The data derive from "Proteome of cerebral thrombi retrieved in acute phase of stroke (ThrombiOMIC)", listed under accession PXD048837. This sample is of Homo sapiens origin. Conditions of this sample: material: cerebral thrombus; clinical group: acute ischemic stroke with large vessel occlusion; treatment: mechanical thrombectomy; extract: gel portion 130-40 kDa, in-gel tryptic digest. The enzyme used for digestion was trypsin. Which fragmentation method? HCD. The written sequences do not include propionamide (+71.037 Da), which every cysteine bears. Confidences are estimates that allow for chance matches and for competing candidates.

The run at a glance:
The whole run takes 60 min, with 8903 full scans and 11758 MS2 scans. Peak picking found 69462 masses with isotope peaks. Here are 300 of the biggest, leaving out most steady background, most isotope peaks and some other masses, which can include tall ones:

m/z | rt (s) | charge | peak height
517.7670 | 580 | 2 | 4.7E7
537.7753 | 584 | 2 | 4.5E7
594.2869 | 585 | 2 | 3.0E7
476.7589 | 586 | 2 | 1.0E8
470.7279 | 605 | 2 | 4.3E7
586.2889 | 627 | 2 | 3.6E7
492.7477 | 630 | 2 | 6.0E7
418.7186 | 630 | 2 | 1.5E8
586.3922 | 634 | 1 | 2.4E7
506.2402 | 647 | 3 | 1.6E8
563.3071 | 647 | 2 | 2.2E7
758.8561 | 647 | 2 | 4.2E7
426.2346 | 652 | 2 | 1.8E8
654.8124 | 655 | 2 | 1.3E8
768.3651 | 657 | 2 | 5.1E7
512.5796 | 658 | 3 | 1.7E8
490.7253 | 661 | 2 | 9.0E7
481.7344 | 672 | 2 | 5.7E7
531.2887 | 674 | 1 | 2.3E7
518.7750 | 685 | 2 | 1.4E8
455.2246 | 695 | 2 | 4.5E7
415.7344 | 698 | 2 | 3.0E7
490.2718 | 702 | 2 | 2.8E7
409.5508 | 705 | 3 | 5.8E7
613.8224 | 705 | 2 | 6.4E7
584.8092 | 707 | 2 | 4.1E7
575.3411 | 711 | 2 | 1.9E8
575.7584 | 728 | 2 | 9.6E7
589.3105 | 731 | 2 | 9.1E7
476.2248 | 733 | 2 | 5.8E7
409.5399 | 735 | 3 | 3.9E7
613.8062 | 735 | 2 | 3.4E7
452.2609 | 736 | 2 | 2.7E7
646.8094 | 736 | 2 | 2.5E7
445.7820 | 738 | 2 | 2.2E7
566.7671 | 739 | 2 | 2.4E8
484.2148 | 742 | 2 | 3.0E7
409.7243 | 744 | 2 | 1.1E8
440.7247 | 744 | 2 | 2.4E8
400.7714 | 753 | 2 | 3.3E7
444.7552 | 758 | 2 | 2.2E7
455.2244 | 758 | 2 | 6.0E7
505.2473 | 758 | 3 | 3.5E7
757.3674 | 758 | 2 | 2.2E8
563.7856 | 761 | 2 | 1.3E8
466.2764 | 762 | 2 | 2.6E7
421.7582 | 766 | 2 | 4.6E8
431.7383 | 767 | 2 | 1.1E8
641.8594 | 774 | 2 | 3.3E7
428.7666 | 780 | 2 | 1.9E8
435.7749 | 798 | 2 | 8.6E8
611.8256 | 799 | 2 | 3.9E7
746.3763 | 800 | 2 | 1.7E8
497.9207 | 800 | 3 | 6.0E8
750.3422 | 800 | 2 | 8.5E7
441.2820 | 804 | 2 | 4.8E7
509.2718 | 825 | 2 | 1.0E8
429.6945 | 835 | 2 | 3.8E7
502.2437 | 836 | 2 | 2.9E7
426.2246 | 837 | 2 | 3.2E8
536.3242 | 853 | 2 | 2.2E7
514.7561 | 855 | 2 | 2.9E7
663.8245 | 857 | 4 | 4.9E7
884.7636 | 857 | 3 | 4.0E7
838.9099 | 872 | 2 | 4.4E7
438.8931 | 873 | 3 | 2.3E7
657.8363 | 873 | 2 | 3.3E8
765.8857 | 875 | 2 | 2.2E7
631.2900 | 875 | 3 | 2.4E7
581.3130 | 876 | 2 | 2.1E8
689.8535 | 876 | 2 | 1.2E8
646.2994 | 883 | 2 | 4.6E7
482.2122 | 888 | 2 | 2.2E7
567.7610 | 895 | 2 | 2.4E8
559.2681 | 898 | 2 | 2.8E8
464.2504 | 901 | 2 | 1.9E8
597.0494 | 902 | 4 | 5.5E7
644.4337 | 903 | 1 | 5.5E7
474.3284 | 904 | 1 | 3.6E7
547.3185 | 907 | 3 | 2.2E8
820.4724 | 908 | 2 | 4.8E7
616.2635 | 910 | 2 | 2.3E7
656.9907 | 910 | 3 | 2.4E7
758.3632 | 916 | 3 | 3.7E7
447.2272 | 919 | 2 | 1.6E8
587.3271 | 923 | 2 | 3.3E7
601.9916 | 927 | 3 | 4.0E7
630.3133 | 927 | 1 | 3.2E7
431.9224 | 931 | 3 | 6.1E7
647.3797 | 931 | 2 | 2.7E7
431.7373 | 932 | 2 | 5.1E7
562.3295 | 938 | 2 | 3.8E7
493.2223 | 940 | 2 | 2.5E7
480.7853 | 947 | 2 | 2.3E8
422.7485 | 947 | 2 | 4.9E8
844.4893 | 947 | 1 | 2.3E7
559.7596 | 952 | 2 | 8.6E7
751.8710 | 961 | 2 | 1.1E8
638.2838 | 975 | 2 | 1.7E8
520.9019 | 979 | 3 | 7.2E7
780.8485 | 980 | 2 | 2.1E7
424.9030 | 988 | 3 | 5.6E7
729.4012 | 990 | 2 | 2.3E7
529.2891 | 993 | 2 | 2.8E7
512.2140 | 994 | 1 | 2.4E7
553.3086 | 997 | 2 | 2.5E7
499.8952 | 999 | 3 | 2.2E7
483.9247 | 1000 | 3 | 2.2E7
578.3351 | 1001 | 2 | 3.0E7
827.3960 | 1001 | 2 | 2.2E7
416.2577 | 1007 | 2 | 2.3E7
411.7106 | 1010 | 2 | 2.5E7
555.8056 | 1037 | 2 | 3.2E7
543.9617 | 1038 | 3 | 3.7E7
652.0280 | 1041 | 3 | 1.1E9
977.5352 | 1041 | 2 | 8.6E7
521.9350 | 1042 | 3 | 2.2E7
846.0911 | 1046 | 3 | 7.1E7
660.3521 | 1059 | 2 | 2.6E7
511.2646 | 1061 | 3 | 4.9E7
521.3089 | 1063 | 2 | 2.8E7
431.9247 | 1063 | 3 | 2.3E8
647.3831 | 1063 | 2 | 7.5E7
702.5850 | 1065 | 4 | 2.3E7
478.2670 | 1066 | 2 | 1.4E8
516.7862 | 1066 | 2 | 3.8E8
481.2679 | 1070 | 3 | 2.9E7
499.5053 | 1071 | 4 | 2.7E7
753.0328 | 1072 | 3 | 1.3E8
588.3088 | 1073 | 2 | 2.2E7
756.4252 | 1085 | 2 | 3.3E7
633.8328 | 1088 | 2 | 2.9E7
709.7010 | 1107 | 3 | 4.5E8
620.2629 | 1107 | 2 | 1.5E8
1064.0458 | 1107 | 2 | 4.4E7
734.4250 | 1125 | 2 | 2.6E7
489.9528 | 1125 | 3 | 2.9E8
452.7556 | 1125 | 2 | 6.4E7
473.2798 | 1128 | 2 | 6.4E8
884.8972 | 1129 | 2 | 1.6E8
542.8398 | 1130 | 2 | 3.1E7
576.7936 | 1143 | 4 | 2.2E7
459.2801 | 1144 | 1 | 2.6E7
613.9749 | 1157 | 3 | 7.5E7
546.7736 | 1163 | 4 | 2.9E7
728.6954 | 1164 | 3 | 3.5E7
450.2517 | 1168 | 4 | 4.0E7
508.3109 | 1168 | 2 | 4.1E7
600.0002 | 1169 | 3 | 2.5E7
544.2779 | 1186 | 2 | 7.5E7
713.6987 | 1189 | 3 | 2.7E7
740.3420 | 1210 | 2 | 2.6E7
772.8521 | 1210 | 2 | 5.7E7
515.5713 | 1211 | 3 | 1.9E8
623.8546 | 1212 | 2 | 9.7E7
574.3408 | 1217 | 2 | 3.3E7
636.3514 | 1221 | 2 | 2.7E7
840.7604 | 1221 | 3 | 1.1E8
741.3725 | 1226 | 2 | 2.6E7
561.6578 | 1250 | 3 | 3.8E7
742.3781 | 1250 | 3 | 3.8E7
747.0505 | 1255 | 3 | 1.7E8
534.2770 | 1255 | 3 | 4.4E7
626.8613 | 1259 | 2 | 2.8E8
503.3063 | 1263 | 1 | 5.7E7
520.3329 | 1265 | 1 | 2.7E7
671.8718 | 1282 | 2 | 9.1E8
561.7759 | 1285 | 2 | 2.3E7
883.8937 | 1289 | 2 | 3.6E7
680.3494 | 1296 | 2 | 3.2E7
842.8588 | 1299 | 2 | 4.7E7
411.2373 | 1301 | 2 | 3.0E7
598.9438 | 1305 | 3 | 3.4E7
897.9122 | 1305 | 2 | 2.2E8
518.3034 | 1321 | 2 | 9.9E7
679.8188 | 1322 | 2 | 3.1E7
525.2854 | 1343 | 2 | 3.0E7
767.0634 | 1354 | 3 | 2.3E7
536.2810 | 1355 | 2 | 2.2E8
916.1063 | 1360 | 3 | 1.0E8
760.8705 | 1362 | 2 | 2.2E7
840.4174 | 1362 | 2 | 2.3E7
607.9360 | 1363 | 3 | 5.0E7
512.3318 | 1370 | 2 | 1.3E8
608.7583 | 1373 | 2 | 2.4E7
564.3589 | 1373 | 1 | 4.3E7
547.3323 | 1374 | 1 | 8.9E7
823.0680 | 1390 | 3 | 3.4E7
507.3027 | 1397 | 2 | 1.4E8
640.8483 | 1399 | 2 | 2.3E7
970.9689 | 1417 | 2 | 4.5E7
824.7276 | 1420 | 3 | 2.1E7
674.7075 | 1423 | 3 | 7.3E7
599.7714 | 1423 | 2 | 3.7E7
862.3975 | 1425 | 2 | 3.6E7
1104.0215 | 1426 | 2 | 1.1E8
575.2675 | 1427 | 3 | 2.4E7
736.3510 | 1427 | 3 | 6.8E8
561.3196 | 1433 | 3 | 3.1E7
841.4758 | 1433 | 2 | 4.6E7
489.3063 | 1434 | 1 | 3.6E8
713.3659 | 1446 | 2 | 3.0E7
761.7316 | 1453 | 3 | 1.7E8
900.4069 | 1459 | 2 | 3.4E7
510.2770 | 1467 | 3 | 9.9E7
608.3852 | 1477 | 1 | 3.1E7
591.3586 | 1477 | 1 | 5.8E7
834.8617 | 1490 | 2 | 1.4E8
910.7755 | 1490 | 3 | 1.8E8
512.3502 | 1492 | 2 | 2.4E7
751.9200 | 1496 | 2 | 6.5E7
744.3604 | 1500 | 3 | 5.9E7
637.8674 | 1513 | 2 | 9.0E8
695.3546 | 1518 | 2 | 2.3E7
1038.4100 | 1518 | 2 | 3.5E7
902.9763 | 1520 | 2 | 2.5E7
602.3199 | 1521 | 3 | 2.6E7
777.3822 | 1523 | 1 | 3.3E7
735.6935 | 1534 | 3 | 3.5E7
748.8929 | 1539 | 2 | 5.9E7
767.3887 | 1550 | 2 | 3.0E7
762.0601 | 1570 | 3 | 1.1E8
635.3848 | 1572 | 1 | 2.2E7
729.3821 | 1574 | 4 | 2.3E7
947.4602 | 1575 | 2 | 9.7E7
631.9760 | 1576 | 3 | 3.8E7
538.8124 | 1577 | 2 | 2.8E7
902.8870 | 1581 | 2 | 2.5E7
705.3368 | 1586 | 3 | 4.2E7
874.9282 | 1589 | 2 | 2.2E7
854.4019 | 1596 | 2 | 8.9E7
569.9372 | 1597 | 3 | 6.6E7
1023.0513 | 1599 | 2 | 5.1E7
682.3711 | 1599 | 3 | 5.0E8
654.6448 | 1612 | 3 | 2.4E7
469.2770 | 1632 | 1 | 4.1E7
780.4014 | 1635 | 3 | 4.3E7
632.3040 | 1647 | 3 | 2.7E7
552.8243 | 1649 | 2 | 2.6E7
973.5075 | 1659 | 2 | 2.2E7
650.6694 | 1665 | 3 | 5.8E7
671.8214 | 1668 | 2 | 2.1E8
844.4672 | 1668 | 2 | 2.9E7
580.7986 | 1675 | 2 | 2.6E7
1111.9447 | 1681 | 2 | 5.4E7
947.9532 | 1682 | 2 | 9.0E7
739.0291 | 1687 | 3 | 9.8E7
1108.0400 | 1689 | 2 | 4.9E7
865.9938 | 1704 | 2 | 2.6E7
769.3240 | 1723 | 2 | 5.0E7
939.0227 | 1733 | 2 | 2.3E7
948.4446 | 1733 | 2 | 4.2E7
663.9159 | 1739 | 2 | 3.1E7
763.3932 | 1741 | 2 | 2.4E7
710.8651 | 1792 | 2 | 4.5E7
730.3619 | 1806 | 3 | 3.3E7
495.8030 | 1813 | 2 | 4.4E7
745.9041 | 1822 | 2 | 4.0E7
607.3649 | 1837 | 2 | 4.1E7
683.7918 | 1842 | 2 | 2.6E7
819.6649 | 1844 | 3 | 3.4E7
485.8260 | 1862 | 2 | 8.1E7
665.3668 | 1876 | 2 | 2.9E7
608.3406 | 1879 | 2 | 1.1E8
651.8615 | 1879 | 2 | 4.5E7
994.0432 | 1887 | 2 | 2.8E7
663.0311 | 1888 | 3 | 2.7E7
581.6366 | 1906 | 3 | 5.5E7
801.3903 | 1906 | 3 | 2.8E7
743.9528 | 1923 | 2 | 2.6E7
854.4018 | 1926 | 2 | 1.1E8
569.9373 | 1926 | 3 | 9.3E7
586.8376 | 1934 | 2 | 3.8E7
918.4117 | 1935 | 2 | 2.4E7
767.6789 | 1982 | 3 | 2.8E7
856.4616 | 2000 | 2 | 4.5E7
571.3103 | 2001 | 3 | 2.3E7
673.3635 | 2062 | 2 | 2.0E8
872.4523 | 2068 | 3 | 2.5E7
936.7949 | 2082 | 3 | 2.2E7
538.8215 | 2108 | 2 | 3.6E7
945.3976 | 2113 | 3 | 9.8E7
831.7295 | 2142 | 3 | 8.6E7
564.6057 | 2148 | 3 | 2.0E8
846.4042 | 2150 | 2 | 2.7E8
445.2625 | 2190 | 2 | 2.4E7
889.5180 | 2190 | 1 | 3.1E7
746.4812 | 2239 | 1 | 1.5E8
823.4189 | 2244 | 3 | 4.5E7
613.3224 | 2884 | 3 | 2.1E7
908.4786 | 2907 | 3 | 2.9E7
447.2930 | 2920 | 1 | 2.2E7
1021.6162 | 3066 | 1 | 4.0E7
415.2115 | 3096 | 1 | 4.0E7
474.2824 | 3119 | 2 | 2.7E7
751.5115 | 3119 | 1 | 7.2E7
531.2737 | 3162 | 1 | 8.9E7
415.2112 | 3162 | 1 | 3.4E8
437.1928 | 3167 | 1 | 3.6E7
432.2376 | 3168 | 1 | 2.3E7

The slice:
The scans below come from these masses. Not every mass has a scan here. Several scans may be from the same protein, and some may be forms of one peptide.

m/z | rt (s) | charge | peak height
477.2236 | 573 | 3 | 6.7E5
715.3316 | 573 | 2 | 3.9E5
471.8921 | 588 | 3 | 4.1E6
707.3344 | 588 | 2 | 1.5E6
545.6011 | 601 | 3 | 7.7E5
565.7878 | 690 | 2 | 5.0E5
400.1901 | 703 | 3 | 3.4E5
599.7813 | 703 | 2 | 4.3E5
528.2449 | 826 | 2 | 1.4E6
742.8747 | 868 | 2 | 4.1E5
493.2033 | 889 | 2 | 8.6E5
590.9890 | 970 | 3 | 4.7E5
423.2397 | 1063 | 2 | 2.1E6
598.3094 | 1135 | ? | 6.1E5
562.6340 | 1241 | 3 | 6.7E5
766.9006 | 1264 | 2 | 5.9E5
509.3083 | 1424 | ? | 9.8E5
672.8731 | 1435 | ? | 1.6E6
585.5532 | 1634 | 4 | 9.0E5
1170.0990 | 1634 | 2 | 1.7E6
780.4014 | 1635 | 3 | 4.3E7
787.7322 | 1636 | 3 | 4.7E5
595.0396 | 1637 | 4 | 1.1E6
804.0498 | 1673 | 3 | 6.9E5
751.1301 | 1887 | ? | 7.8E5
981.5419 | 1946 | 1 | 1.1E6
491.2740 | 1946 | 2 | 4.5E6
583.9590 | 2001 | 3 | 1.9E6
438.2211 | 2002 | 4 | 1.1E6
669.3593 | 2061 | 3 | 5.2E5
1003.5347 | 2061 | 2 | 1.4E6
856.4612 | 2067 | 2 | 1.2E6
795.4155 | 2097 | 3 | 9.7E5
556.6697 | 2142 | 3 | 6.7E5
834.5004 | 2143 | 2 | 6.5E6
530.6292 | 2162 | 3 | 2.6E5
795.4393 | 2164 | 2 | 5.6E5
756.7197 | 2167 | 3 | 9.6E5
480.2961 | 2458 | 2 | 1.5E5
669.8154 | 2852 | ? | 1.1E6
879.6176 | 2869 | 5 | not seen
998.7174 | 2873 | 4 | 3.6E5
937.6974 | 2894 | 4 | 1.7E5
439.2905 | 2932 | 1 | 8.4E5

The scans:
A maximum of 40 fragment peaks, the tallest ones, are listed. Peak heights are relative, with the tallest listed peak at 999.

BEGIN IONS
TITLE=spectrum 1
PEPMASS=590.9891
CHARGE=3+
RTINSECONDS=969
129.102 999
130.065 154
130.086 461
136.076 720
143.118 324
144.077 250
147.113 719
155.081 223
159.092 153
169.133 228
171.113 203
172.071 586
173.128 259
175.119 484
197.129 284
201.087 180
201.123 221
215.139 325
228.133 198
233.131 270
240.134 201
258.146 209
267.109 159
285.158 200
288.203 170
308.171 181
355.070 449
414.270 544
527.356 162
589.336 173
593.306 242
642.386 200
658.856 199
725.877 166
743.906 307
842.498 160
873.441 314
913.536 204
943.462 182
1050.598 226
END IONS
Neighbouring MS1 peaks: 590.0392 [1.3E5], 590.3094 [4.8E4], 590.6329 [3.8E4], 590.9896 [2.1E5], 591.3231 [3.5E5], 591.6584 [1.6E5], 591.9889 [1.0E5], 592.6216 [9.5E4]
Suggested sequence: NGIGIHEHASIDLPGIK 99%
Ion assignments: 129.102 y(1)-H2O, 130.086 y(1)-NH3, 144.077 a(2), 147.113 y(1), 172.071 b(2), 228.133 GIG internal, 285.158 b(3), 308.171 GIH internal, 414.270 y(4), 527.356 y(5), 642.386 y(6), 658.856 y(12)++, 743.906 y(14)++, 842.498 y(8), 913.536 y(9), 1050.598 y(10)

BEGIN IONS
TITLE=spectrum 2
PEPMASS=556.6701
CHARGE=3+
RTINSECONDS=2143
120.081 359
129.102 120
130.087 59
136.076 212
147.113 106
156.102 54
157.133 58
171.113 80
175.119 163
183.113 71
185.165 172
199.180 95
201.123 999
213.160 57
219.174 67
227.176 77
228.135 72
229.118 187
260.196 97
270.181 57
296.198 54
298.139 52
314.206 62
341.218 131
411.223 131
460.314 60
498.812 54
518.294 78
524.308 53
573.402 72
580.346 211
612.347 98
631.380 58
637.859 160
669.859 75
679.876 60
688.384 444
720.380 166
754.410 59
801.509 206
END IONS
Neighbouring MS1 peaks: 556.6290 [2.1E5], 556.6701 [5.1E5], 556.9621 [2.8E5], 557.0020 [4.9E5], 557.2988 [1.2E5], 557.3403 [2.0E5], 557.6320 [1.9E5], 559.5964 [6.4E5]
Suggested sequence: IGVAIGDQILDLSIIK 99%
Ion assignments: 129.102 y(1)-H2O, 130.087 y(1)-NH3, 147.113 y(1), 171.113 b(2), 260.196 y(2), 270.181 b(3), 341.218 b(4), 460.314 y(4), 573.402 y(5), 754.410 b(8), 801.509 y(7)

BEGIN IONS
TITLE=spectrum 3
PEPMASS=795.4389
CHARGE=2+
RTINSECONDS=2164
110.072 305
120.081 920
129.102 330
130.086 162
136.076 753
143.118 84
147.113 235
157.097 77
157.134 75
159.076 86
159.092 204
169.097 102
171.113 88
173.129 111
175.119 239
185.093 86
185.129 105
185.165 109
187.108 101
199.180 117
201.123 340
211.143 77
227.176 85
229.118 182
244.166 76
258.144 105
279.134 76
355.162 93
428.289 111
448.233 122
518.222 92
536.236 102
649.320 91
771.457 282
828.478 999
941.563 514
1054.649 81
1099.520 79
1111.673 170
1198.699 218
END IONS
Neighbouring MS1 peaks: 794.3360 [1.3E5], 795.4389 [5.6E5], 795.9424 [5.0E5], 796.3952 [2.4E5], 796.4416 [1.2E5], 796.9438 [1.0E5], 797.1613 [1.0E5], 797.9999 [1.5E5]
Suggested sequence: DLYSGLIGPLIVCR 99%
Ion assignments: 136.076 Y immonium, 143.118 GL-CO internal, 171.113 GL internal, 175.119 y(1), 199.180 LI-CO internal, 201.123 a(2), 211.143 PL internal, 227.176 LI internal, 229.118 b(2), 258.144 SGL internal, 448.233 y(3), 518.222 b(5)-H2O, 536.236 b(5), 649.320 b(6), 771.457 y(6), 828.478 y(7), 941.563 y(8), 1054.649 y(9), 1111.673 y(10), 1198.699 y(11)

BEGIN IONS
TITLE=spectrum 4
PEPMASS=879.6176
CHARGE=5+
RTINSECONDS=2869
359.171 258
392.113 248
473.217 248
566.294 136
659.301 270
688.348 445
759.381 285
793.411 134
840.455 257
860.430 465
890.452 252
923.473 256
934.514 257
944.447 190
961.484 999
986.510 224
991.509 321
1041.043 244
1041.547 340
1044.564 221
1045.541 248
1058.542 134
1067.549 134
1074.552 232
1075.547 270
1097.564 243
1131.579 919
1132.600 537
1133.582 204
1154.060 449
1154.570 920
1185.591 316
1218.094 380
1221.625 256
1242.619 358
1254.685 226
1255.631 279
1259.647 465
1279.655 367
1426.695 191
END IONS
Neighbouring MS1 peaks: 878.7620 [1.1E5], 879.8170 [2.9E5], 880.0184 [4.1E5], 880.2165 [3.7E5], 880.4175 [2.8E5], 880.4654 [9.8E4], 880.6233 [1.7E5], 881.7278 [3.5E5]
Suggested sequence: AAPFNNWM[+15.9949]EGAM[+15.9949]EDLQDTFIVHTIEEIQGLTTAHEQFK 90%
Ion assignments: 359.171 PFN internal, 392.113 M[+15.9949]ED internal, 473.217 PFNN internal, 566.294 y(10)++, 659.301 PFNNW internal, 688.348 y(5), 759.381 y(6), 860.430 y(7), 944.447 y(8)-NH3, 961.484 y(8), 991.509 y(17)++, 1041.043 y(18)++, 1041.547 y(18)++ M+1, 1074.552 y(9), 1075.547 y(9) M+1, 1097.564 y(19)++, 1131.579 y(10), 1221.625 y(21)++, 1242.619 y(11)-NH3, 1259.647 y(11)

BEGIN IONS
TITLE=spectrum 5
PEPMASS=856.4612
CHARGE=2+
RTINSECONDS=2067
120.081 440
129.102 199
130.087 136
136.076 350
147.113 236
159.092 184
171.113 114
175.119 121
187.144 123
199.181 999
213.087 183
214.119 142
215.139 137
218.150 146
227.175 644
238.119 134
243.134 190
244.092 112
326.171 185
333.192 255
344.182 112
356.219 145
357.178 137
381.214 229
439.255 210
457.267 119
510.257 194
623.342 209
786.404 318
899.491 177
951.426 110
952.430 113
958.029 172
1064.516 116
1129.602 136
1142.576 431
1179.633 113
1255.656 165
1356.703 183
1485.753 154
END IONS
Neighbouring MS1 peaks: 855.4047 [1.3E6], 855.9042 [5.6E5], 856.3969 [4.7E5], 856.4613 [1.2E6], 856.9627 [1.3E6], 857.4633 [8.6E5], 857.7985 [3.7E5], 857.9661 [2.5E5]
Suggested sequence: LLETIDQLYLEYAK 99%
Ion assignments: 129.102 y(1)-H2O, 130.087 y(1)-NH3, 136.076 Y immonium, 147.113 y(1), 187.144 TI-CO internal, 199.181 a(2), 215.139 TI internal, 218.150 y(2), 227.175 b(2), 243.134 LE internal, 244.092 DQ internal, 326.171 LET-H2O internal, 344.182 LET internal, 356.219 b(3), 357.178 IDQ internal, 381.214 y(3), 439.255 b(4)-H2O, 457.267 b(4), 510.257 y(4), 623.342 y(5), 786.404 y(6), 899.491 y(7), 1142.576 y(9), 1255.656 y(10), 1356.703 y(11), 1485.753 y(12)

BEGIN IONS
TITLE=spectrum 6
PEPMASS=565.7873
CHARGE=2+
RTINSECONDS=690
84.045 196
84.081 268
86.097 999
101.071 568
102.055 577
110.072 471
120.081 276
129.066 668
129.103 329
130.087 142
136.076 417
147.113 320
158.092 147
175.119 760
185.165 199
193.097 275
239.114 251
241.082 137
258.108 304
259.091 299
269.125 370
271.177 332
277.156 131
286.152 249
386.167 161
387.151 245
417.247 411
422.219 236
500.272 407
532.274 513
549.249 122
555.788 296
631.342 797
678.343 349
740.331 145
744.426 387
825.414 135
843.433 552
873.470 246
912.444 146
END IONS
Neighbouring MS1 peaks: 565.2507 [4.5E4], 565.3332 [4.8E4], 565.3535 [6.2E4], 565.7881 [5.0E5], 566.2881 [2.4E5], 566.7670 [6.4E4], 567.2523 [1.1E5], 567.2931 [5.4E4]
Suggested sequence: GAEEIVDGNVK 99%
Ion assignments: 84.045 E-H2O immonium, 84.081 K-NH3 immonium, 86.097 L/I immonium, 101.071 a(2), 102.055 E immonium, 129.066 b(2), 129.103 y(1)-H2O, 130.087 y(1)-NH3, 147.113 y(1), 241.082 EE-H2O internal, 258.108 b(3), 259.091 EE internal, 386.167 VDGN internal, 387.151 b(4), 417.247 y(4), 532.274 y(5), 631.342 y(6), 744.426 y(7), 873.470 y(8)

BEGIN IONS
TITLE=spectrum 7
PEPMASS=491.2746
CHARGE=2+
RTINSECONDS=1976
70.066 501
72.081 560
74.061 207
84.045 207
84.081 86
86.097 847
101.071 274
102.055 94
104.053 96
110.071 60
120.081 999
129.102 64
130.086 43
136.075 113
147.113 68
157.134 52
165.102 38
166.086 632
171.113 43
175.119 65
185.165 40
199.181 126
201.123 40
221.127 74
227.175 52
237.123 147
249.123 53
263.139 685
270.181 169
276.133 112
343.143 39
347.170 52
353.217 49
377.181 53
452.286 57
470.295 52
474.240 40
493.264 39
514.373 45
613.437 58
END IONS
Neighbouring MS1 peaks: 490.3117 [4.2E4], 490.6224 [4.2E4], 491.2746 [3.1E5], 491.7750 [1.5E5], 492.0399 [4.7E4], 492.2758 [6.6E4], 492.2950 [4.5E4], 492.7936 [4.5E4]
Suggested sequence: LGVVTFQAF 99%
Ion assignments: 72.081 V immonium, 74.061 T immonium, 84.045 Q-NH3 immonium, 86.097 L/I immonium, 101.071 Q immonium, 120.081 F immonium, 166.086 y(1), 171.113 b(2), 201.123 VT internal, 221.127 TF-CO internal, 237.123 y(2), 249.123 TF internal, 270.181 b(3), 276.133 FQ internal, 347.170 y(3)-H2O, 377.181 TFQ internal, 452.286 b(5)-H2O, 470.295 b(5)

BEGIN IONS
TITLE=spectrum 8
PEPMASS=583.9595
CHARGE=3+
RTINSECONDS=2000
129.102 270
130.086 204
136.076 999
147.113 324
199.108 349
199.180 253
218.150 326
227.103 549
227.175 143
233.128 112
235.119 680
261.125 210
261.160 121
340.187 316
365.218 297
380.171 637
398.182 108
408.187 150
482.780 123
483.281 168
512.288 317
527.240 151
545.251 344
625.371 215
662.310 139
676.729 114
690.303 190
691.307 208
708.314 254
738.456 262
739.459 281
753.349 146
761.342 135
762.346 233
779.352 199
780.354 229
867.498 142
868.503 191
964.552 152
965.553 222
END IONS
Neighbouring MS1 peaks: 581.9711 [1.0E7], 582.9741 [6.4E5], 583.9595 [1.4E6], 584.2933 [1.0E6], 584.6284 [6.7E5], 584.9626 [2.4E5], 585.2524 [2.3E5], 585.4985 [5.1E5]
Suggested sequence: LLETIDQLYLEYAK + a calcium ion in place of two protons (+37.947 Da) (site open) 25%
Ion assignments: 129.102 y(1)-H2O, 130.086 y(1)-NH3, 136.076 Y immonium, 147.113 y(1), 199.180 a(2), 218.150 y(2), 227.175 b(2), 753.349 y(12)-H2O++, 762.346 y(12)++

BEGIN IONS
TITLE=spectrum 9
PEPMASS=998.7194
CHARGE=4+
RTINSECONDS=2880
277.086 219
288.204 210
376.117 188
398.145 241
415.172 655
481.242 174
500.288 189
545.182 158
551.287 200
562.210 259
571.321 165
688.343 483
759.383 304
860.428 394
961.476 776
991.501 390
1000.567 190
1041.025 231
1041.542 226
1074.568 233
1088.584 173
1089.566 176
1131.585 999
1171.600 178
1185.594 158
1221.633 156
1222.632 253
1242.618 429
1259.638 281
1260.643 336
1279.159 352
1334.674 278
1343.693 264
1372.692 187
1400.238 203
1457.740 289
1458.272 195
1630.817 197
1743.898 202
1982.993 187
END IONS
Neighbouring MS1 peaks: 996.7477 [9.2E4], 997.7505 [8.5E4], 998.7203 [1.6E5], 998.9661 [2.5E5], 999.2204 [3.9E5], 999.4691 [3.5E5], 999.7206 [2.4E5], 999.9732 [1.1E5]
Relative to scan 4, the neutral mass is about 402.20 Da lighter. Recurring here: that scan's y(7), y(8), y(9), y(10), y(11), y(17)++, y(18)++ and y(21)++.
Suggested sequence: NNWM[+15.9949]EGAMEDLQDTFIVHTIEEIQGLTTAHEQFK 85% or NNWMEGAM[+15.9949]EDLQDTFIVHTIEEIQGLTTAHEQFK 5%
The peaks do not settle the modification site.
Ion assignments (top candidate): 277.086 M[+15.9949]E internal, 376.117 MED internal, 398.145 b(3)-NH3, 415.172 b(3), 481.242 y(8)++, 545.182 b(4)-NH3, 551.287 y(4), 562.210 b(4), 688.343 y(5), 759.383 y(6), 860.428 y(7), 961.476 y(8), 991.501 y(17)++, 1041.025 y(18)++, 1074.568 y(9), 1088.584 y(19)-H2O++, 1131.585 y(10), 1221.633 y(21)++, 1242.618 y(11)-NH3, 1259.638 y(11), 1260.643 y(11) M+1, 1279.159 y(22)++, 1334.674 y(23)-NH3++, 1630.817 y(14), 1743.898 y(15)

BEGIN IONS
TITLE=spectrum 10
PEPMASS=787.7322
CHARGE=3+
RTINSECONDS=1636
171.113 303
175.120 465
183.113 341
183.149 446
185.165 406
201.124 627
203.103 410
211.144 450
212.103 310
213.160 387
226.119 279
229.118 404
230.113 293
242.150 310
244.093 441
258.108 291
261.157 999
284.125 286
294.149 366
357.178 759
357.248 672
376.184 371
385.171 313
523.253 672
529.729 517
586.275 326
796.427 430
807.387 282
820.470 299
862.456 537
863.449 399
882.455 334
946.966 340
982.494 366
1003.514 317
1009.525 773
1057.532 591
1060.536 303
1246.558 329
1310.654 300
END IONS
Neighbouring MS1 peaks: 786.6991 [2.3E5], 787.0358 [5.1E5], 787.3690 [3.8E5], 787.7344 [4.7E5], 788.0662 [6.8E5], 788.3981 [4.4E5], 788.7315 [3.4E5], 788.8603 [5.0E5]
Suggested sequence: IDQLEGDHQLIQEALIFDNK with a sodium ion in place of a proton (+21.982 Da); the site is not settled 40%
Ion assignments: 201.124 a(2), 229.118 b(2), 261.157 y(2), 357.178 b(3), 376.184 y(3), 523.253 y(4), 529.729 b(9)++, 586.275 b(10)++, 820.470 y(7), 1060.536 y(9)-NH3

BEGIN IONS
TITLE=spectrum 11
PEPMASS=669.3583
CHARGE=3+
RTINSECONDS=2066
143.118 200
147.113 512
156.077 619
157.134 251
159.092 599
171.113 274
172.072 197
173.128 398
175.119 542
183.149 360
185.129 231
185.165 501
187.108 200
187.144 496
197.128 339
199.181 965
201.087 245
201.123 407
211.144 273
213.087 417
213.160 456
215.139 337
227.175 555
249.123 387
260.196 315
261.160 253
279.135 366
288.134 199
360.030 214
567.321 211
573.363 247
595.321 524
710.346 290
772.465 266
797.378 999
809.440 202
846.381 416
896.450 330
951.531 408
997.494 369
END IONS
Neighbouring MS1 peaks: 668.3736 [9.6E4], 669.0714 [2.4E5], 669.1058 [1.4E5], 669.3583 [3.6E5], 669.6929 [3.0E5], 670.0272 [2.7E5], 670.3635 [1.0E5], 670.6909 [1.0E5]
Suggested sequence: WSVIVIPDVTVSDSGLYR 90%
Ion assignments: 159.092 W immonium, 175.119 y(1), 595.321 y(5), 710.346 y(6), 797.378 y(7), 896.450 y(8), 997.494 y(9)

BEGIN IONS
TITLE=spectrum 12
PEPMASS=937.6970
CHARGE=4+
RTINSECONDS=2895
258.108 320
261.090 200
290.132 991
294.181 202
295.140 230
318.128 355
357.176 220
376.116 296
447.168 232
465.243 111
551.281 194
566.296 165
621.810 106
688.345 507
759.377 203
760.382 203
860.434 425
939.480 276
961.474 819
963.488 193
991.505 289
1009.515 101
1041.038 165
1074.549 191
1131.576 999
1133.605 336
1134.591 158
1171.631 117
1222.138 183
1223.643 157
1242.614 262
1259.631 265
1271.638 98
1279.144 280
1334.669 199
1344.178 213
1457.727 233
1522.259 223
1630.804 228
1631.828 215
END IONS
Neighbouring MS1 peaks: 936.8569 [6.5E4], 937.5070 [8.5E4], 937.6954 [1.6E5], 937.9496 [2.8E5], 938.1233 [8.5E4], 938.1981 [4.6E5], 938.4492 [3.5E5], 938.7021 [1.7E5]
Compared with scan 9, this peptide measures about 244.09 Da lighter. Recurring here: scan 9's y(8), y(9), y(10), y(11), y(14), y(17)++, y(18)++ and y(22)++. Moved by the same mass: scan 9's b(4) to 318.128 (b(2) here).
Suggested sequence: WMEGAMEDLQDTFIVHTIEEIQGLTTAHEQFK 90%
Ion assignments: 258.108 EQ internal, 261.090 ME internal, 290.132 a(2), 294.181 y(2), 318.128 b(2), 357.176 DLQ internal, 376.116 MED internal, 447.168 b(3), 551.281 y(4), 566.296 y(10)++, 621.810 y(11)-NH3++, 688.345 y(5), 759.377 y(6), 860.434 y(7), 961.474 y(8), 991.505 y(17)++, 1041.038 y(18)++, 1074.549 y(9), 1131.576 y(10), 1242.614 y(11)-NH3, 1259.631 y(11), 1279.144 y(22)++, 1334.669 y(23)-NH3++, 1630.804 y(14)

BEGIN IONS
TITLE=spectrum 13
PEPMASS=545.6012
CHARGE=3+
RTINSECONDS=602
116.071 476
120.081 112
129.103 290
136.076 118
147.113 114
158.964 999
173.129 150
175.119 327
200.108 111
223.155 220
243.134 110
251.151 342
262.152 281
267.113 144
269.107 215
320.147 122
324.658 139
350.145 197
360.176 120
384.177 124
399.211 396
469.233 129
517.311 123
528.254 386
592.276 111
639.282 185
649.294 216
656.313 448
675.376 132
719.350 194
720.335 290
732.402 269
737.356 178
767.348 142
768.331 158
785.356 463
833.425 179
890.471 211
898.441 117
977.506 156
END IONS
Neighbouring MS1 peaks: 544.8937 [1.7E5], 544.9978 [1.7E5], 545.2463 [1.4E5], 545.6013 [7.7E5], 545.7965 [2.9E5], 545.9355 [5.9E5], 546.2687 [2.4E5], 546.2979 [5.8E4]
Suggested sequence: QTHLEGALEQEHSR 99%
Ion assignments: 175.119 y(1), 200.108 y(3)++, 223.155 HL-CO internal, 243.134 LE internal, 251.151 HL internal, 262.152 y(2), 320.147 y(5)-NH3++, 324.658 b(6)-H2O++, 350.145 b(3)-NH3, 360.176 b(7)-H2O++, 384.177 y(6)-H2O++, 399.211 y(3), 469.233 y(12)+++, 528.254 y(4), 592.276 b(5)-NH3, 639.282 y(5)-NH3, 649.294 b(6)-NH3, 656.313 y(5), 719.350 b(7)-H2O, 720.335 b(7)-NH3, 737.356 b(7), 767.348 y(6)-H2O, 768.331 y(6)-NH3, 785.356 y(6), 898.441 y(7)

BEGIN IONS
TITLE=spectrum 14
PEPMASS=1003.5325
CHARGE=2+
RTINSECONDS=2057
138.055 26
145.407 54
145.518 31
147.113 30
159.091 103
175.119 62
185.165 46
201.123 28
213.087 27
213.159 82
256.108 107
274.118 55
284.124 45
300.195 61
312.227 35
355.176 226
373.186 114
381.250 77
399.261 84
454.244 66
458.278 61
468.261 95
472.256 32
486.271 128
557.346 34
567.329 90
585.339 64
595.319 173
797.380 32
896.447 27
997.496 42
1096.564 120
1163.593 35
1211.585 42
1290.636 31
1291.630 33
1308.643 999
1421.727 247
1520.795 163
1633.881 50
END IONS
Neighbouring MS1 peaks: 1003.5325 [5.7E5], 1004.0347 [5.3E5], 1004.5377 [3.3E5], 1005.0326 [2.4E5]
Same neutral mass as scan 11, in a different charge state and at about the same time. The peaks in common include scan 11's y(1), y(5), y(7), y(8) and y(9).
Suggested sequence: WSVIVIPDVTVSDSGLYR 99%
Ion assignments: 159.091 W immonium, 175.119 y(1), 185.165 VI-CO internal, 201.123 VT internal, 213.087 PD internal, 213.159 VI internal, 256.108 b(2)-H2O, 274.118 b(2), 312.227 VIV internal, 355.176 b(3)-H2O, 373.186 b(3), 399.261 SVIV internal, 458.278 a(4), 468.261 b(4)-H2O, 486.271 b(4), 557.346 a(5), 567.329 b(5)-H2O, 585.339 b(5), 595.319 y(5), 797.380 y(7), 896.447 y(8), 997.496 y(9), 1096.564 y(10), 1211.585 y(11), 1290.636 y(12)-H2O, 1291.630 y(12)-H2O M+1, 1308.643 y(12), 1421.727 y(13), 1520.795 y(14), 1633.881 y(15)

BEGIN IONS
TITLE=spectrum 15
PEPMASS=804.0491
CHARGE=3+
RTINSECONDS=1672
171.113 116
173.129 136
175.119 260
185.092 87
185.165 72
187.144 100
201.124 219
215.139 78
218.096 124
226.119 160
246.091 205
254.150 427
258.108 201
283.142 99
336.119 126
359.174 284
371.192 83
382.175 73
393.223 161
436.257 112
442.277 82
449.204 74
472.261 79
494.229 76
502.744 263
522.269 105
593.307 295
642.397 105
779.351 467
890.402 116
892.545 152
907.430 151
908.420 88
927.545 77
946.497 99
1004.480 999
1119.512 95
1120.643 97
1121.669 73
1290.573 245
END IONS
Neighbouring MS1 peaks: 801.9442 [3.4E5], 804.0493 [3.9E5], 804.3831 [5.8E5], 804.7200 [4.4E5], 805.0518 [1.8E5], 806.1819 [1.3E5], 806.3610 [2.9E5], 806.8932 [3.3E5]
Suggested sequence: ACLISLGYDIGNDPQGEAEFAR 99%
Ion assignments: 171.113 LG internal, 173.129 IS-CO internal, 175.119 y(1), 201.124 IS internal, 218.096 a(2), 226.119 PQ internal, 246.091 b(2), 258.108 GEA internal, 283.142 PQG internal, 336.119 GYD internal, 359.174 b(3), 393.223 y(3), 449.204 LGYD internal, 472.261 b(4), 494.229 y(9)-NH3++, 502.744 y(9)++, 522.269 y(4), 593.307 y(5), 890.402 y(8)-NH3, 907.430 y(8), 1004.480 y(9), 1119.512 y(10), 1290.573 y(12)

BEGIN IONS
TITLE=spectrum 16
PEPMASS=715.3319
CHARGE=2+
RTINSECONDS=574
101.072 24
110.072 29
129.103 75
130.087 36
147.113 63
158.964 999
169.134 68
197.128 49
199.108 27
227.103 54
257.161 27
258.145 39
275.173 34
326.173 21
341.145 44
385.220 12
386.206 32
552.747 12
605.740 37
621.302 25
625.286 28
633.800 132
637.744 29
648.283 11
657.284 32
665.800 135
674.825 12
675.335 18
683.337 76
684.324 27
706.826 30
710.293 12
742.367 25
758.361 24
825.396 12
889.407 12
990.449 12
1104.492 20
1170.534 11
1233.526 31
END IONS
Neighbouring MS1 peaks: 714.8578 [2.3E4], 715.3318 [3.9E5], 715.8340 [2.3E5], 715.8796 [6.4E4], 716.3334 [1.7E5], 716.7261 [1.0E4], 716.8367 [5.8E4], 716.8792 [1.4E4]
Suggested sequence: VPENTMHAM[+15.9949]QQK 90% or VPENTM[+15.9949]HAMQQK 10%
The peaks do not settle the modification site.
Ion assignments (top candidate): 101.072 Q immonium, 110.072 H immonium, 129.103 y(1)-H2O, 130.087 y(1)-NH3, 147.113 y(1), 169.134 a(2), 197.128 b(2), 257.161 y(2)-H2O, 258.145 y(2)-NH3, 275.173 y(2), 326.173 b(3), 341.145 PEN internal, 385.220 y(3)-H2O, 386.206 y(3)-NH3, 552.747 y(9)++, 621.302 y(5), 633.800 y(11)-CH4SO++, 657.284 y(11)-NH3++, 665.800 y(11)++, 683.337 prec-CH4SO++, 706.826 prec-NH3++, 710.293 PENTMH internal, 758.361 y(6), 889.407 y(7), 990.449 y(8), 1104.492 y(9), 1233.526 y(10)

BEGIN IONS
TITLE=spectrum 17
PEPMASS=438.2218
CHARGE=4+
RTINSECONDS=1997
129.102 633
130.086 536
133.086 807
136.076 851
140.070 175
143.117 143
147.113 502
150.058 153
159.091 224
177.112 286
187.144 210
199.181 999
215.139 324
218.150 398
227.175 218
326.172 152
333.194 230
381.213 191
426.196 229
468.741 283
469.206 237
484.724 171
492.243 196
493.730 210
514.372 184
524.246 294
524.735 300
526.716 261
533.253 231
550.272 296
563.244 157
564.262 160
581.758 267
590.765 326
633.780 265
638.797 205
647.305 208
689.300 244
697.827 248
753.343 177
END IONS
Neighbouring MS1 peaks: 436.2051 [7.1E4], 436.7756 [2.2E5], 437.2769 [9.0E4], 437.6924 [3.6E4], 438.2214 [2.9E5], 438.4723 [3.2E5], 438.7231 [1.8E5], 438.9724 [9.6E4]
Against scan 5, the neutral mass is about 37.95 Da heavier. Recurring here: scan 5's b(2), y(1), y(2) and y(3).
Suggested sequence: LLETIDQLYLEYAK with a calcium ion in place of two protons (+37.947 Da) (unlocalised) 90%
Ion assignments: 129.102 y(1)-H2O, 130.086 y(1)-NH3, 136.076 Y immonium, 147.113 y(1), 187.144 TI-CO internal, 199.181 a(2), 215.139 TI internal, 218.150 y(2), 227.175 b(2), 381.213 y(3), 492.243 y(4)-H2O, 581.758 y(9)-H2O++, 590.765 y(9)++, 638.797 y(10)-NH3++, 647.305 y(10)++, 697.827 y(11)++, 753.343 y(12)-H2O++

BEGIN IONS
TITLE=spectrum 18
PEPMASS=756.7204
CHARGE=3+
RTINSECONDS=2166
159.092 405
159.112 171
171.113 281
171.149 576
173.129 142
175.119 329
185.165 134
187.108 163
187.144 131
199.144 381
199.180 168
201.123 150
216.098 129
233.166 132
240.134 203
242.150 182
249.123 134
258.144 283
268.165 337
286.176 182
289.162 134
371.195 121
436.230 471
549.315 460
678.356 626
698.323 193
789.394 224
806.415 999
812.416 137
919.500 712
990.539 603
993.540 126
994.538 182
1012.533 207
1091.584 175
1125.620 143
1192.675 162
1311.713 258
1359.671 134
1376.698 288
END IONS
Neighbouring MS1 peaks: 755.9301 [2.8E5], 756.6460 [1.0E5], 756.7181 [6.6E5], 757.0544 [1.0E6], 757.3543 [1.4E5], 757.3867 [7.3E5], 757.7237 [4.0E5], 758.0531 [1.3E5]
Suggested sequence: GLSMAATFIGNNTAIQEIFNR 99%
Ion assignments: 171.113 b(2), 173.129 LS-CO internal, 175.119 y(1), 201.123 LS internal, 216.098 NT internal, 240.134 b(3)-H2O, 242.150 IQ internal, 249.123 TF internal, 258.144 b(3), 268.165 TAI-H2O internal, 286.176 TAI internal, 289.162 y(2), 371.195 IQE internal, 436.230 y(3), 549.315 y(4), 678.356 y(5), 789.394 y(6)-NH3, 806.415 y(6), 919.500 y(7), 990.539 y(8), 1091.584 y(9), 1359.671 y(12)-NH3, 1376.698 y(12)

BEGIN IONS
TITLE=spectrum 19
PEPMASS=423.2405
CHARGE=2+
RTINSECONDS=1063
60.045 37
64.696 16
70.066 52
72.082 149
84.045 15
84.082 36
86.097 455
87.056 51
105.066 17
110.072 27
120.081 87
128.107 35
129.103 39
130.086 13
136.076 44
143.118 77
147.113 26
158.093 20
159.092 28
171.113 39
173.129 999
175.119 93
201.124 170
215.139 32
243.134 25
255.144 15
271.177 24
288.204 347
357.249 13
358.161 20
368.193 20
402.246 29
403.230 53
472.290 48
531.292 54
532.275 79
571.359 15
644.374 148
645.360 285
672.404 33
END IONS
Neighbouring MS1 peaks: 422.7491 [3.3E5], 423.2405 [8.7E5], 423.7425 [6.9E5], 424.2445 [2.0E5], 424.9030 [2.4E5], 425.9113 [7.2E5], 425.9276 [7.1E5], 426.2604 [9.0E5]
Suggested sequence: SIIEDLR 45% or SLLEDIR 45%
Leucine and isoleucine cannot be told apart here.
Ion assignments (top candidate): 60.045 a(1), 84.045 E-H2O immonium, 86.097 L/I immonium, 158.093 y(1)-NH3, 173.129 a(2), 175.119 y(1), 201.124 b(2), 215.139 IE-CO internal, 243.134 IE internal, 271.177 y(2)-NH3, 288.204 y(2), 358.161 IED internal, 403.230 y(3), 532.275 y(4), 645.360 y(5)

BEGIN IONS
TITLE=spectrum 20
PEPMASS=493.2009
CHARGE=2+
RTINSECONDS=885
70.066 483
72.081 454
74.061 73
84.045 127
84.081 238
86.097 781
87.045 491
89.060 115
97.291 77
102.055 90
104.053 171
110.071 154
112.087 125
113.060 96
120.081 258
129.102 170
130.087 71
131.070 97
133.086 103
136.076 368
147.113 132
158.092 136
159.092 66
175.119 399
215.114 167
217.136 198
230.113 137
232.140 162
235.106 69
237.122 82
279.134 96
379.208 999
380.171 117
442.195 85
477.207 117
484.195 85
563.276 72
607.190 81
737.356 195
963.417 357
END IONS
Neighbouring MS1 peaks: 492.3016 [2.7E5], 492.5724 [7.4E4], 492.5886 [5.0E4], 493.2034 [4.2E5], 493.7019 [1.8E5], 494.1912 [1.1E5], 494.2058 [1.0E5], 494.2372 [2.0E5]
Suggested sequence: TQCM[+15.9949]MER 50% or TQCMM[+15.9949]ER 40%
The peaks do not settle the modification site.
Ion assignments (top candidate): 74.061 a(1), 84.045 E-H2O immonium, 102.055 E immonium, 104.053 M immonium, 112.087 R-NH3 immonium, 158.092 y(1)-NH3, 175.119 y(1), 230.113 b(2), 484.195 prec-H2O++

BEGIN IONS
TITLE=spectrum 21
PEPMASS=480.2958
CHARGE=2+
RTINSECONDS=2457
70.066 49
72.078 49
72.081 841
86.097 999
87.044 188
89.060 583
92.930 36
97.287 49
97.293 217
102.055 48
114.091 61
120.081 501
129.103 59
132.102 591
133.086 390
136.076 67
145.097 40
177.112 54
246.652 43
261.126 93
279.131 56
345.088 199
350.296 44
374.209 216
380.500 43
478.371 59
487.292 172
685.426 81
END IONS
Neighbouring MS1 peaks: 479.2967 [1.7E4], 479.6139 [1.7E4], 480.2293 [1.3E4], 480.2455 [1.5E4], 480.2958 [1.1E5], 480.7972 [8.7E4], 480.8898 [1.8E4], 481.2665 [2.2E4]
Suggested sequence: LM[+15.9949]LLLEVI 98%
Ion assignments: 72.081 V immonium, 86.097 L/I immonium, 102.055 E immonium, 114.091 y(1)-H2O, 132.102 y(1), 261.126 b(2), 374.209 b(3), 487.292 b(4)

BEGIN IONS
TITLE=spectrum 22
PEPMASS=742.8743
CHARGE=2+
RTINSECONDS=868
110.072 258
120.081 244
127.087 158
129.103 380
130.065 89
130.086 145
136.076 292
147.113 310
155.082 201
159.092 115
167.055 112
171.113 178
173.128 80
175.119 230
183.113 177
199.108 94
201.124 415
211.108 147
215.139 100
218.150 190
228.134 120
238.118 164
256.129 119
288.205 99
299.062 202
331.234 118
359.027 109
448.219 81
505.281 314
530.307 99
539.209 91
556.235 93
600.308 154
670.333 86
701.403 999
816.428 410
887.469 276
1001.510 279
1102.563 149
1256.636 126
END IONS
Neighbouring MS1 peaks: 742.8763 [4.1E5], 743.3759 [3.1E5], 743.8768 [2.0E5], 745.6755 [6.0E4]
Suggested sequence: EVGPTNADPVCLAK 99%
Ion assignments: 127.087 GP-CO internal, 129.103 y(1)-H2O, 130.086 y(1)-NH3, 147.113 y(1), 155.082 GP internal, 171.113 PT-CO internal, 199.108 PT internal, 201.124 a(2), 211.108 b(2)-H2O, 218.150 y(2), 238.118 GPT-H2O internal, 256.129 GPT internal, 331.234 y(3), 505.281 y(4), 600.308 y(11)++, 701.403 y(6), 816.428 y(7), 887.469 y(8), 1001.510 y(9), 1102.563 y(10), 1256.636 y(12)

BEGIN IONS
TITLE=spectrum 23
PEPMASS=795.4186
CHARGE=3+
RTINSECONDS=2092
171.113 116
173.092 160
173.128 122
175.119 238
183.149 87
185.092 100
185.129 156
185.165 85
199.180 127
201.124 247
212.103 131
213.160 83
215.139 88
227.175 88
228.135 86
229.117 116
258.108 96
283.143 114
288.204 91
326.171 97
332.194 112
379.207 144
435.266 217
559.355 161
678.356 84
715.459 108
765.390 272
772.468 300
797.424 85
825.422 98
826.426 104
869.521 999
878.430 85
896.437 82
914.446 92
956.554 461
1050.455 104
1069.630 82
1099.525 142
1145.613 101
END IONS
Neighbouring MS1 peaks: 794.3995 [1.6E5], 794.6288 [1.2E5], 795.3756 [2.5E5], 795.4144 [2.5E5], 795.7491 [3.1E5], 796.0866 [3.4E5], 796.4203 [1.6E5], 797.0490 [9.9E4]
Suggested sequence: TASDPLDTLGSEGALSPGGVASLLR 90%
Ion assignments: 171.113 LG internal, 173.092 b(2), 173.128 LS-CO internal, 175.119 y(1), 185.092 SP internal, 185.129 AL internal, 199.180 LL-CO internal, 201.124 LS internal, 212.103 PGG internal, 215.139 TL internal, 227.175 LL internal, 228.135 GVA internal, 229.117 LD internal, 258.108 EGA internal, 288.204 y(2), 326.171 DPL internal, 435.266 y(9)++, 559.355 y(5), 772.468 y(8), 869.521 y(9), 896.437 b(9)-H2O, 914.446 b(9), 956.554 y(10), 1069.630 y(11)

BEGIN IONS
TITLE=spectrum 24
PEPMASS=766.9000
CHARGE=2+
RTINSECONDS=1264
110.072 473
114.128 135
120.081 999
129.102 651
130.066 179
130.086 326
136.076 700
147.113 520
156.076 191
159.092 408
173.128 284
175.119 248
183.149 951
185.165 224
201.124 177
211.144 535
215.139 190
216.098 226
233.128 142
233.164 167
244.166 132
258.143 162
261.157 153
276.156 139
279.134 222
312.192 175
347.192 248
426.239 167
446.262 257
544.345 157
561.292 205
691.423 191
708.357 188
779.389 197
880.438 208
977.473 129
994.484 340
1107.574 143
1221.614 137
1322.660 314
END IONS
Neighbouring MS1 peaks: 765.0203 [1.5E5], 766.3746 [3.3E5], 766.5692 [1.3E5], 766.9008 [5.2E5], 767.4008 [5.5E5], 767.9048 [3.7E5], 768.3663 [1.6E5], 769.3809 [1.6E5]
Suggested sequence: PLTNLNTAFDVAEK 99%
Ion assignments: 120.081 F immonium, 129.102 y(1)-H2O, 130.086 y(1)-NH3, 147.113 y(1), 183.149 a(2), 211.144 b(2), 215.139 LT internal, 216.098 TN internal, 258.143 y(2)-H2O, 276.156 y(2), 312.192 b(3), 347.192 y(3), 426.239 b(4), 446.262 y(4), 561.292 y(5), 708.357 y(6), 779.389 y(7), 880.438 y(8), 994.484 y(9), 1107.574 y(10), 1221.614 y(11), 1322.660 y(12)

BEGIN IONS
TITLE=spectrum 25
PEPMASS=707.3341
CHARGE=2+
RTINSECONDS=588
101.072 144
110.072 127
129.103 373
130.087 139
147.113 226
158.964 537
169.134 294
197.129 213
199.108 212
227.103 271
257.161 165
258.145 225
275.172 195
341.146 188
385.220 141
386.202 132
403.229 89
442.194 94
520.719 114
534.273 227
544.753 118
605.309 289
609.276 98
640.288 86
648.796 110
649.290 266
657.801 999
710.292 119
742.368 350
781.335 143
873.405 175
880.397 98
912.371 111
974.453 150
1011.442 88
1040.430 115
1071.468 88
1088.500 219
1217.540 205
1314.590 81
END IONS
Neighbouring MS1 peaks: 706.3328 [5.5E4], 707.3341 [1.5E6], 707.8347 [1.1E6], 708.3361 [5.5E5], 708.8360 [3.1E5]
Relative to scan 16, this peptide measures about 16.00 Da lighter. Shared peaks include scan 16's b(2), y(1) and y(2). Shifted by that mass: that scan's y(5) to 605.309, y(6) to 742.368, y(7) to 873.405, y(8) to 974.453, y(9) to 1088.500.
Suggested sequence: VPENTMHAMQQK 99%
Ion assignments: 101.072 Q immonium, 110.072 H immonium, 129.103 y(1)-H2O, 130.087 y(1)-NH3, 147.113 y(1), 169.134 a(2), 197.129 b(2), 199.108 PE-CO internal, 227.103 PE internal, 257.161 y(2)-H2O, 258.145 y(2)-NH3, 275.172 y(2), 341.146 PEN internal, 385.220 y(3)-H2O, 386.202 y(3)-NH3, 403.229 y(3), 442.194 PENT internal, 534.273 y(4), 544.753 y(9)++, 605.309 y(5), 609.276 y(10)++, 648.796 y(11)-H2O++, 649.290 y(11)-NH3++, 657.801 y(11)++, 710.292 PENTMH internal, 742.368 y(6), 873.405 y(7), 880.397 b(8), 974.453 y(8), 1011.442 b(9), 1071.468 y(9)-NH3, 1088.500 y(9), 1217.540 y(10), 1314.590 y(11)

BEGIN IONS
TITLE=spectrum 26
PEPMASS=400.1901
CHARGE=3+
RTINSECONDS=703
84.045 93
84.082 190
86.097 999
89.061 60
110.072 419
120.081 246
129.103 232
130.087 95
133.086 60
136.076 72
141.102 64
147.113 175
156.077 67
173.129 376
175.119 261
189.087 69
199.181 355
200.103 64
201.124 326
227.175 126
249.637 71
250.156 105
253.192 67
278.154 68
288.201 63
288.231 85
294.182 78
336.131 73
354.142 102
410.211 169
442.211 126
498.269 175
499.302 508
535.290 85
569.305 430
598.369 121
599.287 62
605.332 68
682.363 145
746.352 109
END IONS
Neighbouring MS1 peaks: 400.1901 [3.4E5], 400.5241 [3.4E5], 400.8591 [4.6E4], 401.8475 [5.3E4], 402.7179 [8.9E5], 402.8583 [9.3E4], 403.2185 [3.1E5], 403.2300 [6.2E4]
Suggested sequence: VSEHFSAM[+15.9949]FK 99%
Ion assignments: 84.045 E-H2O immonium, 84.082 K-NH3 immonium, 110.072 H immonium, 120.081 F immonium, 129.103 y(1)-H2O, 130.087 y(1)-NH3, 147.113 y(1), 294.182 y(2), 410.211 y(7)-CH4SO++, 442.211 y(7)++, 535.290 y(5)-CH4SO, 599.287 y(5), 746.352 y(6)

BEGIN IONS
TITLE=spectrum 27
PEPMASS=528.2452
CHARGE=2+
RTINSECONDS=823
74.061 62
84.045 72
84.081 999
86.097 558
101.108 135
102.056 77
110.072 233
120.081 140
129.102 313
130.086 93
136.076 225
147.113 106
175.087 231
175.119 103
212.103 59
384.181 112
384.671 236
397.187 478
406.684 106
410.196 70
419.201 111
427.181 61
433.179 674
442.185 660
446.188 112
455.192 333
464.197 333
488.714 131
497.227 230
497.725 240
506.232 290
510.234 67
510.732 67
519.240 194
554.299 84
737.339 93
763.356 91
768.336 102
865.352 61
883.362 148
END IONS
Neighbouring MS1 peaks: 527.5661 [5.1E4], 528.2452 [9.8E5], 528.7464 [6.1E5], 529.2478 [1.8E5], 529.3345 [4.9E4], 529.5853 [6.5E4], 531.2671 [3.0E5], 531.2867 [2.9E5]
Suggested sequence: no peptide assigned

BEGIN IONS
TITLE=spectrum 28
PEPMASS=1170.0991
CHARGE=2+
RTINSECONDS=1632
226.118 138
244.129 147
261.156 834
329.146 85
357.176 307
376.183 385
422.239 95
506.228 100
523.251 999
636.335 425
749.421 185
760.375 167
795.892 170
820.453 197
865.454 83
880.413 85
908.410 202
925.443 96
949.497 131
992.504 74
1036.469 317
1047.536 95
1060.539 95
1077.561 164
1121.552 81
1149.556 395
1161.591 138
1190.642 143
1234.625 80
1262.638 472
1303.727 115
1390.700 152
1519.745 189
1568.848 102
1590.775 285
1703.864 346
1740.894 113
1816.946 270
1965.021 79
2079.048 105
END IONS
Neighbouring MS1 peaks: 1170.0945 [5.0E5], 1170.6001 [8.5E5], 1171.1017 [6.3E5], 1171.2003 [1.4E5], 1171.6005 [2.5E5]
Suggested sequence: IDQLEGDHQLIQEALIFDNK 99%
Ion assignments: 244.129 y(2)-NH3, 261.156 y(2), 329.146 QEA internal, 357.176 b(3), 376.183 y(3), 506.228 y(4)-NH3, 523.251 y(4), 636.335 y(5), 749.421 y(6), 760.375 b(13)++, 795.892 b(14)++, 820.453 y(7), 880.413 a(8), 908.410 b(8), 949.497 y(8), 1036.469 b(9), 1047.536 y(18)-NH3++, 1060.539 y(9)-NH3, 1077.561 y(9), 1149.556 b(10), 1161.591 prec-NH3++, 1190.642 y(10), 1262.638 b(11), 1303.727 y(11), 1390.700 b(12), 1519.745 b(13), 1568.848 y(13), 1590.775 b(14), 1703.864 b(15), 1740.894 y(15), 1816.946 b(16), 1965.021 y(17)-H2O, 2079.048 b(18)

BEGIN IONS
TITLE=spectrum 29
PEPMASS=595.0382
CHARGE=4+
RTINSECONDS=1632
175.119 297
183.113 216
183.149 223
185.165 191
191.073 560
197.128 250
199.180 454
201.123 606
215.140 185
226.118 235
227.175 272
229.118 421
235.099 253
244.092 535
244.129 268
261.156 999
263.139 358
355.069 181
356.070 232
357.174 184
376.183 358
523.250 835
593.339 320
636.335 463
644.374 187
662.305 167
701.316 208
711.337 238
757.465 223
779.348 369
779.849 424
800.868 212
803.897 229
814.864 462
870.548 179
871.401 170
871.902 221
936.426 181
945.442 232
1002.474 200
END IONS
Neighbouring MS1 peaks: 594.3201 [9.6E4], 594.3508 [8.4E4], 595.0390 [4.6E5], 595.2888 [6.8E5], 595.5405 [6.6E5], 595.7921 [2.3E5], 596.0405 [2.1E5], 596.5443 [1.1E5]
Suggested sequence: IDQLEGDHQLIQEALIFDNK, carrying a calcium ion in place of two protons (+37.947 Da) at an undetermined site 40%
Ion assignments: 199.180 LI-CO internal, 201.123 a(2), 227.175 LI internal, 229.118 b(2), 244.092 DQ internal, 244.129 y(2)-NH3, 261.156 y(2), 357.174 b(3), 376.183 y(3), 523.250 y(4), 636.335 y(5), 779.348 b(13)++, 779.849 b(13)++ M+1, 814.864 b(14)++, 871.401 b(15)++, 871.902 b(15)++ M+1, 945.442 y(16)-H2O++, 1002.474 y(17)-NH3++

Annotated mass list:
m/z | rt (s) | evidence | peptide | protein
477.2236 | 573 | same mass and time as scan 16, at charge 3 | VPENTMHAM[+15.9949]QQK (site uncertain) | ACTN1
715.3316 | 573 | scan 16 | VPENTMHAM[+15.9949]QQK (site uncertain) | ACTN1
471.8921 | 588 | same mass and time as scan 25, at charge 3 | VPENTMHAMQQK | ACTN1
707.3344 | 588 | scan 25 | VPENTMHAMQQK | ACTN1
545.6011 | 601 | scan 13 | QTHLEGALEQEHSR | MMRN1
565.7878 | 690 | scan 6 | GAEEIVDGNVK | ACTN1 (or a close relative)
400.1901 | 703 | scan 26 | VSEHFSAM[+15.9949]FK | TUBB1
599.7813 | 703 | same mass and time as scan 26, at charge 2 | VSEHFSAM[+15.9949]FK | TUBB1
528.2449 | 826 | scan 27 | unknown | -
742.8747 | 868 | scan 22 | EVGPTNADPVCLAK | CP
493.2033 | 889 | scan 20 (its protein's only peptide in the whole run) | TQCM[+15.9949]MER (site uncertain) | URB2 (rests on one peptide)
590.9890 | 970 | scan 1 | NGIGIHEHASIDLPGIK | DDB1
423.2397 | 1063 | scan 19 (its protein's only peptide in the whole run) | SIIEDLR (I or L uncertain) | KRT24 (or a close relative), a contaminant (rests on one peptide)
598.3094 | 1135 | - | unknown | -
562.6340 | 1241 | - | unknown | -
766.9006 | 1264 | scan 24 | PLTNLNTAFDVAEK | ACTN1
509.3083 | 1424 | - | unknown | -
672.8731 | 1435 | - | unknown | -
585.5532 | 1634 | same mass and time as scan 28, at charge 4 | IDQLEGDHQLIQEALIFDNK | ACTN1
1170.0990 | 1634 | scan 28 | IDQLEGDHQLIQEALIFDNK | ACTN1
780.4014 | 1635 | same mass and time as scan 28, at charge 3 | IDQLEGDHQLIQEALIFDNK | ACTN1
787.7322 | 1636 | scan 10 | IDQLEGDHQLIQEALIFDNK and a sodium ion in place of a proton (+21.982 Da), position not fixed by the fragments (only a guess) | ACTN1, if the peptide is right
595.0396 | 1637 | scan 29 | IDQLEGDHQLIQEALIFDNK, carrying a calcium ion in place of two protons (+37.947 Da) at an undetermined site (only a guess) | ACTN1, if the peptide is right
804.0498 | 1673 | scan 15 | ACLISLGYDIGNDPQGEAEFAR | ACTN1
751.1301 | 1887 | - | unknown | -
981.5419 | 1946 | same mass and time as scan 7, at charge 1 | LGVVTFQAF | ACTN1
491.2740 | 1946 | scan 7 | LGVVTFQAF | ACTN1
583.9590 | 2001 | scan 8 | LLETIDQLYLEYAK, carrying a calcium ion in place of two protons (+37.947 Da) at an undetermined site (only a guess) | ACTN1, if the peptide is right
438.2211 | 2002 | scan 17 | LLETIDQLYLEYAK with a calcium ion in place of two protons (+37.947 Da); the site is not settled | ACTN1
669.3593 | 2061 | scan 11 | WSVIVIPDVTVSDSGLYR | CD226
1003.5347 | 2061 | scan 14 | WSVIVIPDVTVSDSGLYR | CD226
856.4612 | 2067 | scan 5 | LLETIDQLYLEYAK | ACTN1
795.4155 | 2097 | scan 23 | TASDPLDTLGSEGALSPGGVASLLR | C4A (or a close relative)
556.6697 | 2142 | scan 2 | IGVAIGDQILDLSIIK | FAH
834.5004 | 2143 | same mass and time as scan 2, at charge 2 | IGVAIGDQILDLSIIK | FAH
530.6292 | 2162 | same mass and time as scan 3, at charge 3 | DLYSGLIGPLIVCR | CP
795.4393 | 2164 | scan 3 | DLYSGLIGPLIVCR | CP
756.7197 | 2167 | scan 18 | GLSMAATFIGNNTAIQEIFNR | TUBB1
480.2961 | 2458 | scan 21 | LM[+15.9949]LLLEVI | ACTN1 (or a close relative)
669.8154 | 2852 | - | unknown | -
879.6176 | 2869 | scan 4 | AAPFNNWM[+15.9949]EGAM[+15.9949]EDLQDTFIVHTIEEIQGLTTAHEQFK | ACTN1
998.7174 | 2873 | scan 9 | NNWM[+15.9949]EGAMEDLQDTFIVHTIEEIQGLTTAHEQFK (site uncertain) | ACTN1
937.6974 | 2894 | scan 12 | WMEGAMEDLQDTFIVHTIEEIQGLTTAHEQFK | ACTN1
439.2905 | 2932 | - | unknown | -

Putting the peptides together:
- Scans 3 and 22: 2 peptides of Ceruloplasmin (CP, P00450). These scans cover residues 524-537 and 888-901 of its 1065 residues.
- Scans 4, 5, 6, 7, 9, 12, 15, 16, 17, 21, 24, 25 and 28: 11 peptides of Alpha-actinin-1 (ACTN1, P12814). These scans cover residues 65-72, 111-121, 201-214, 301-312, 503-516, 518-555, 685-704, 773-794 and 804-812 of its 892 residues. 2 of the peptides could also come from a close relative. Scans 8, 10 and 29 may belong here too.
- Scans 18 and 26: 2 peptides of Tubulin beta-1 chain (TUBB1, Q9H4B7). These scans cover residues 360-390 of its 451 residues.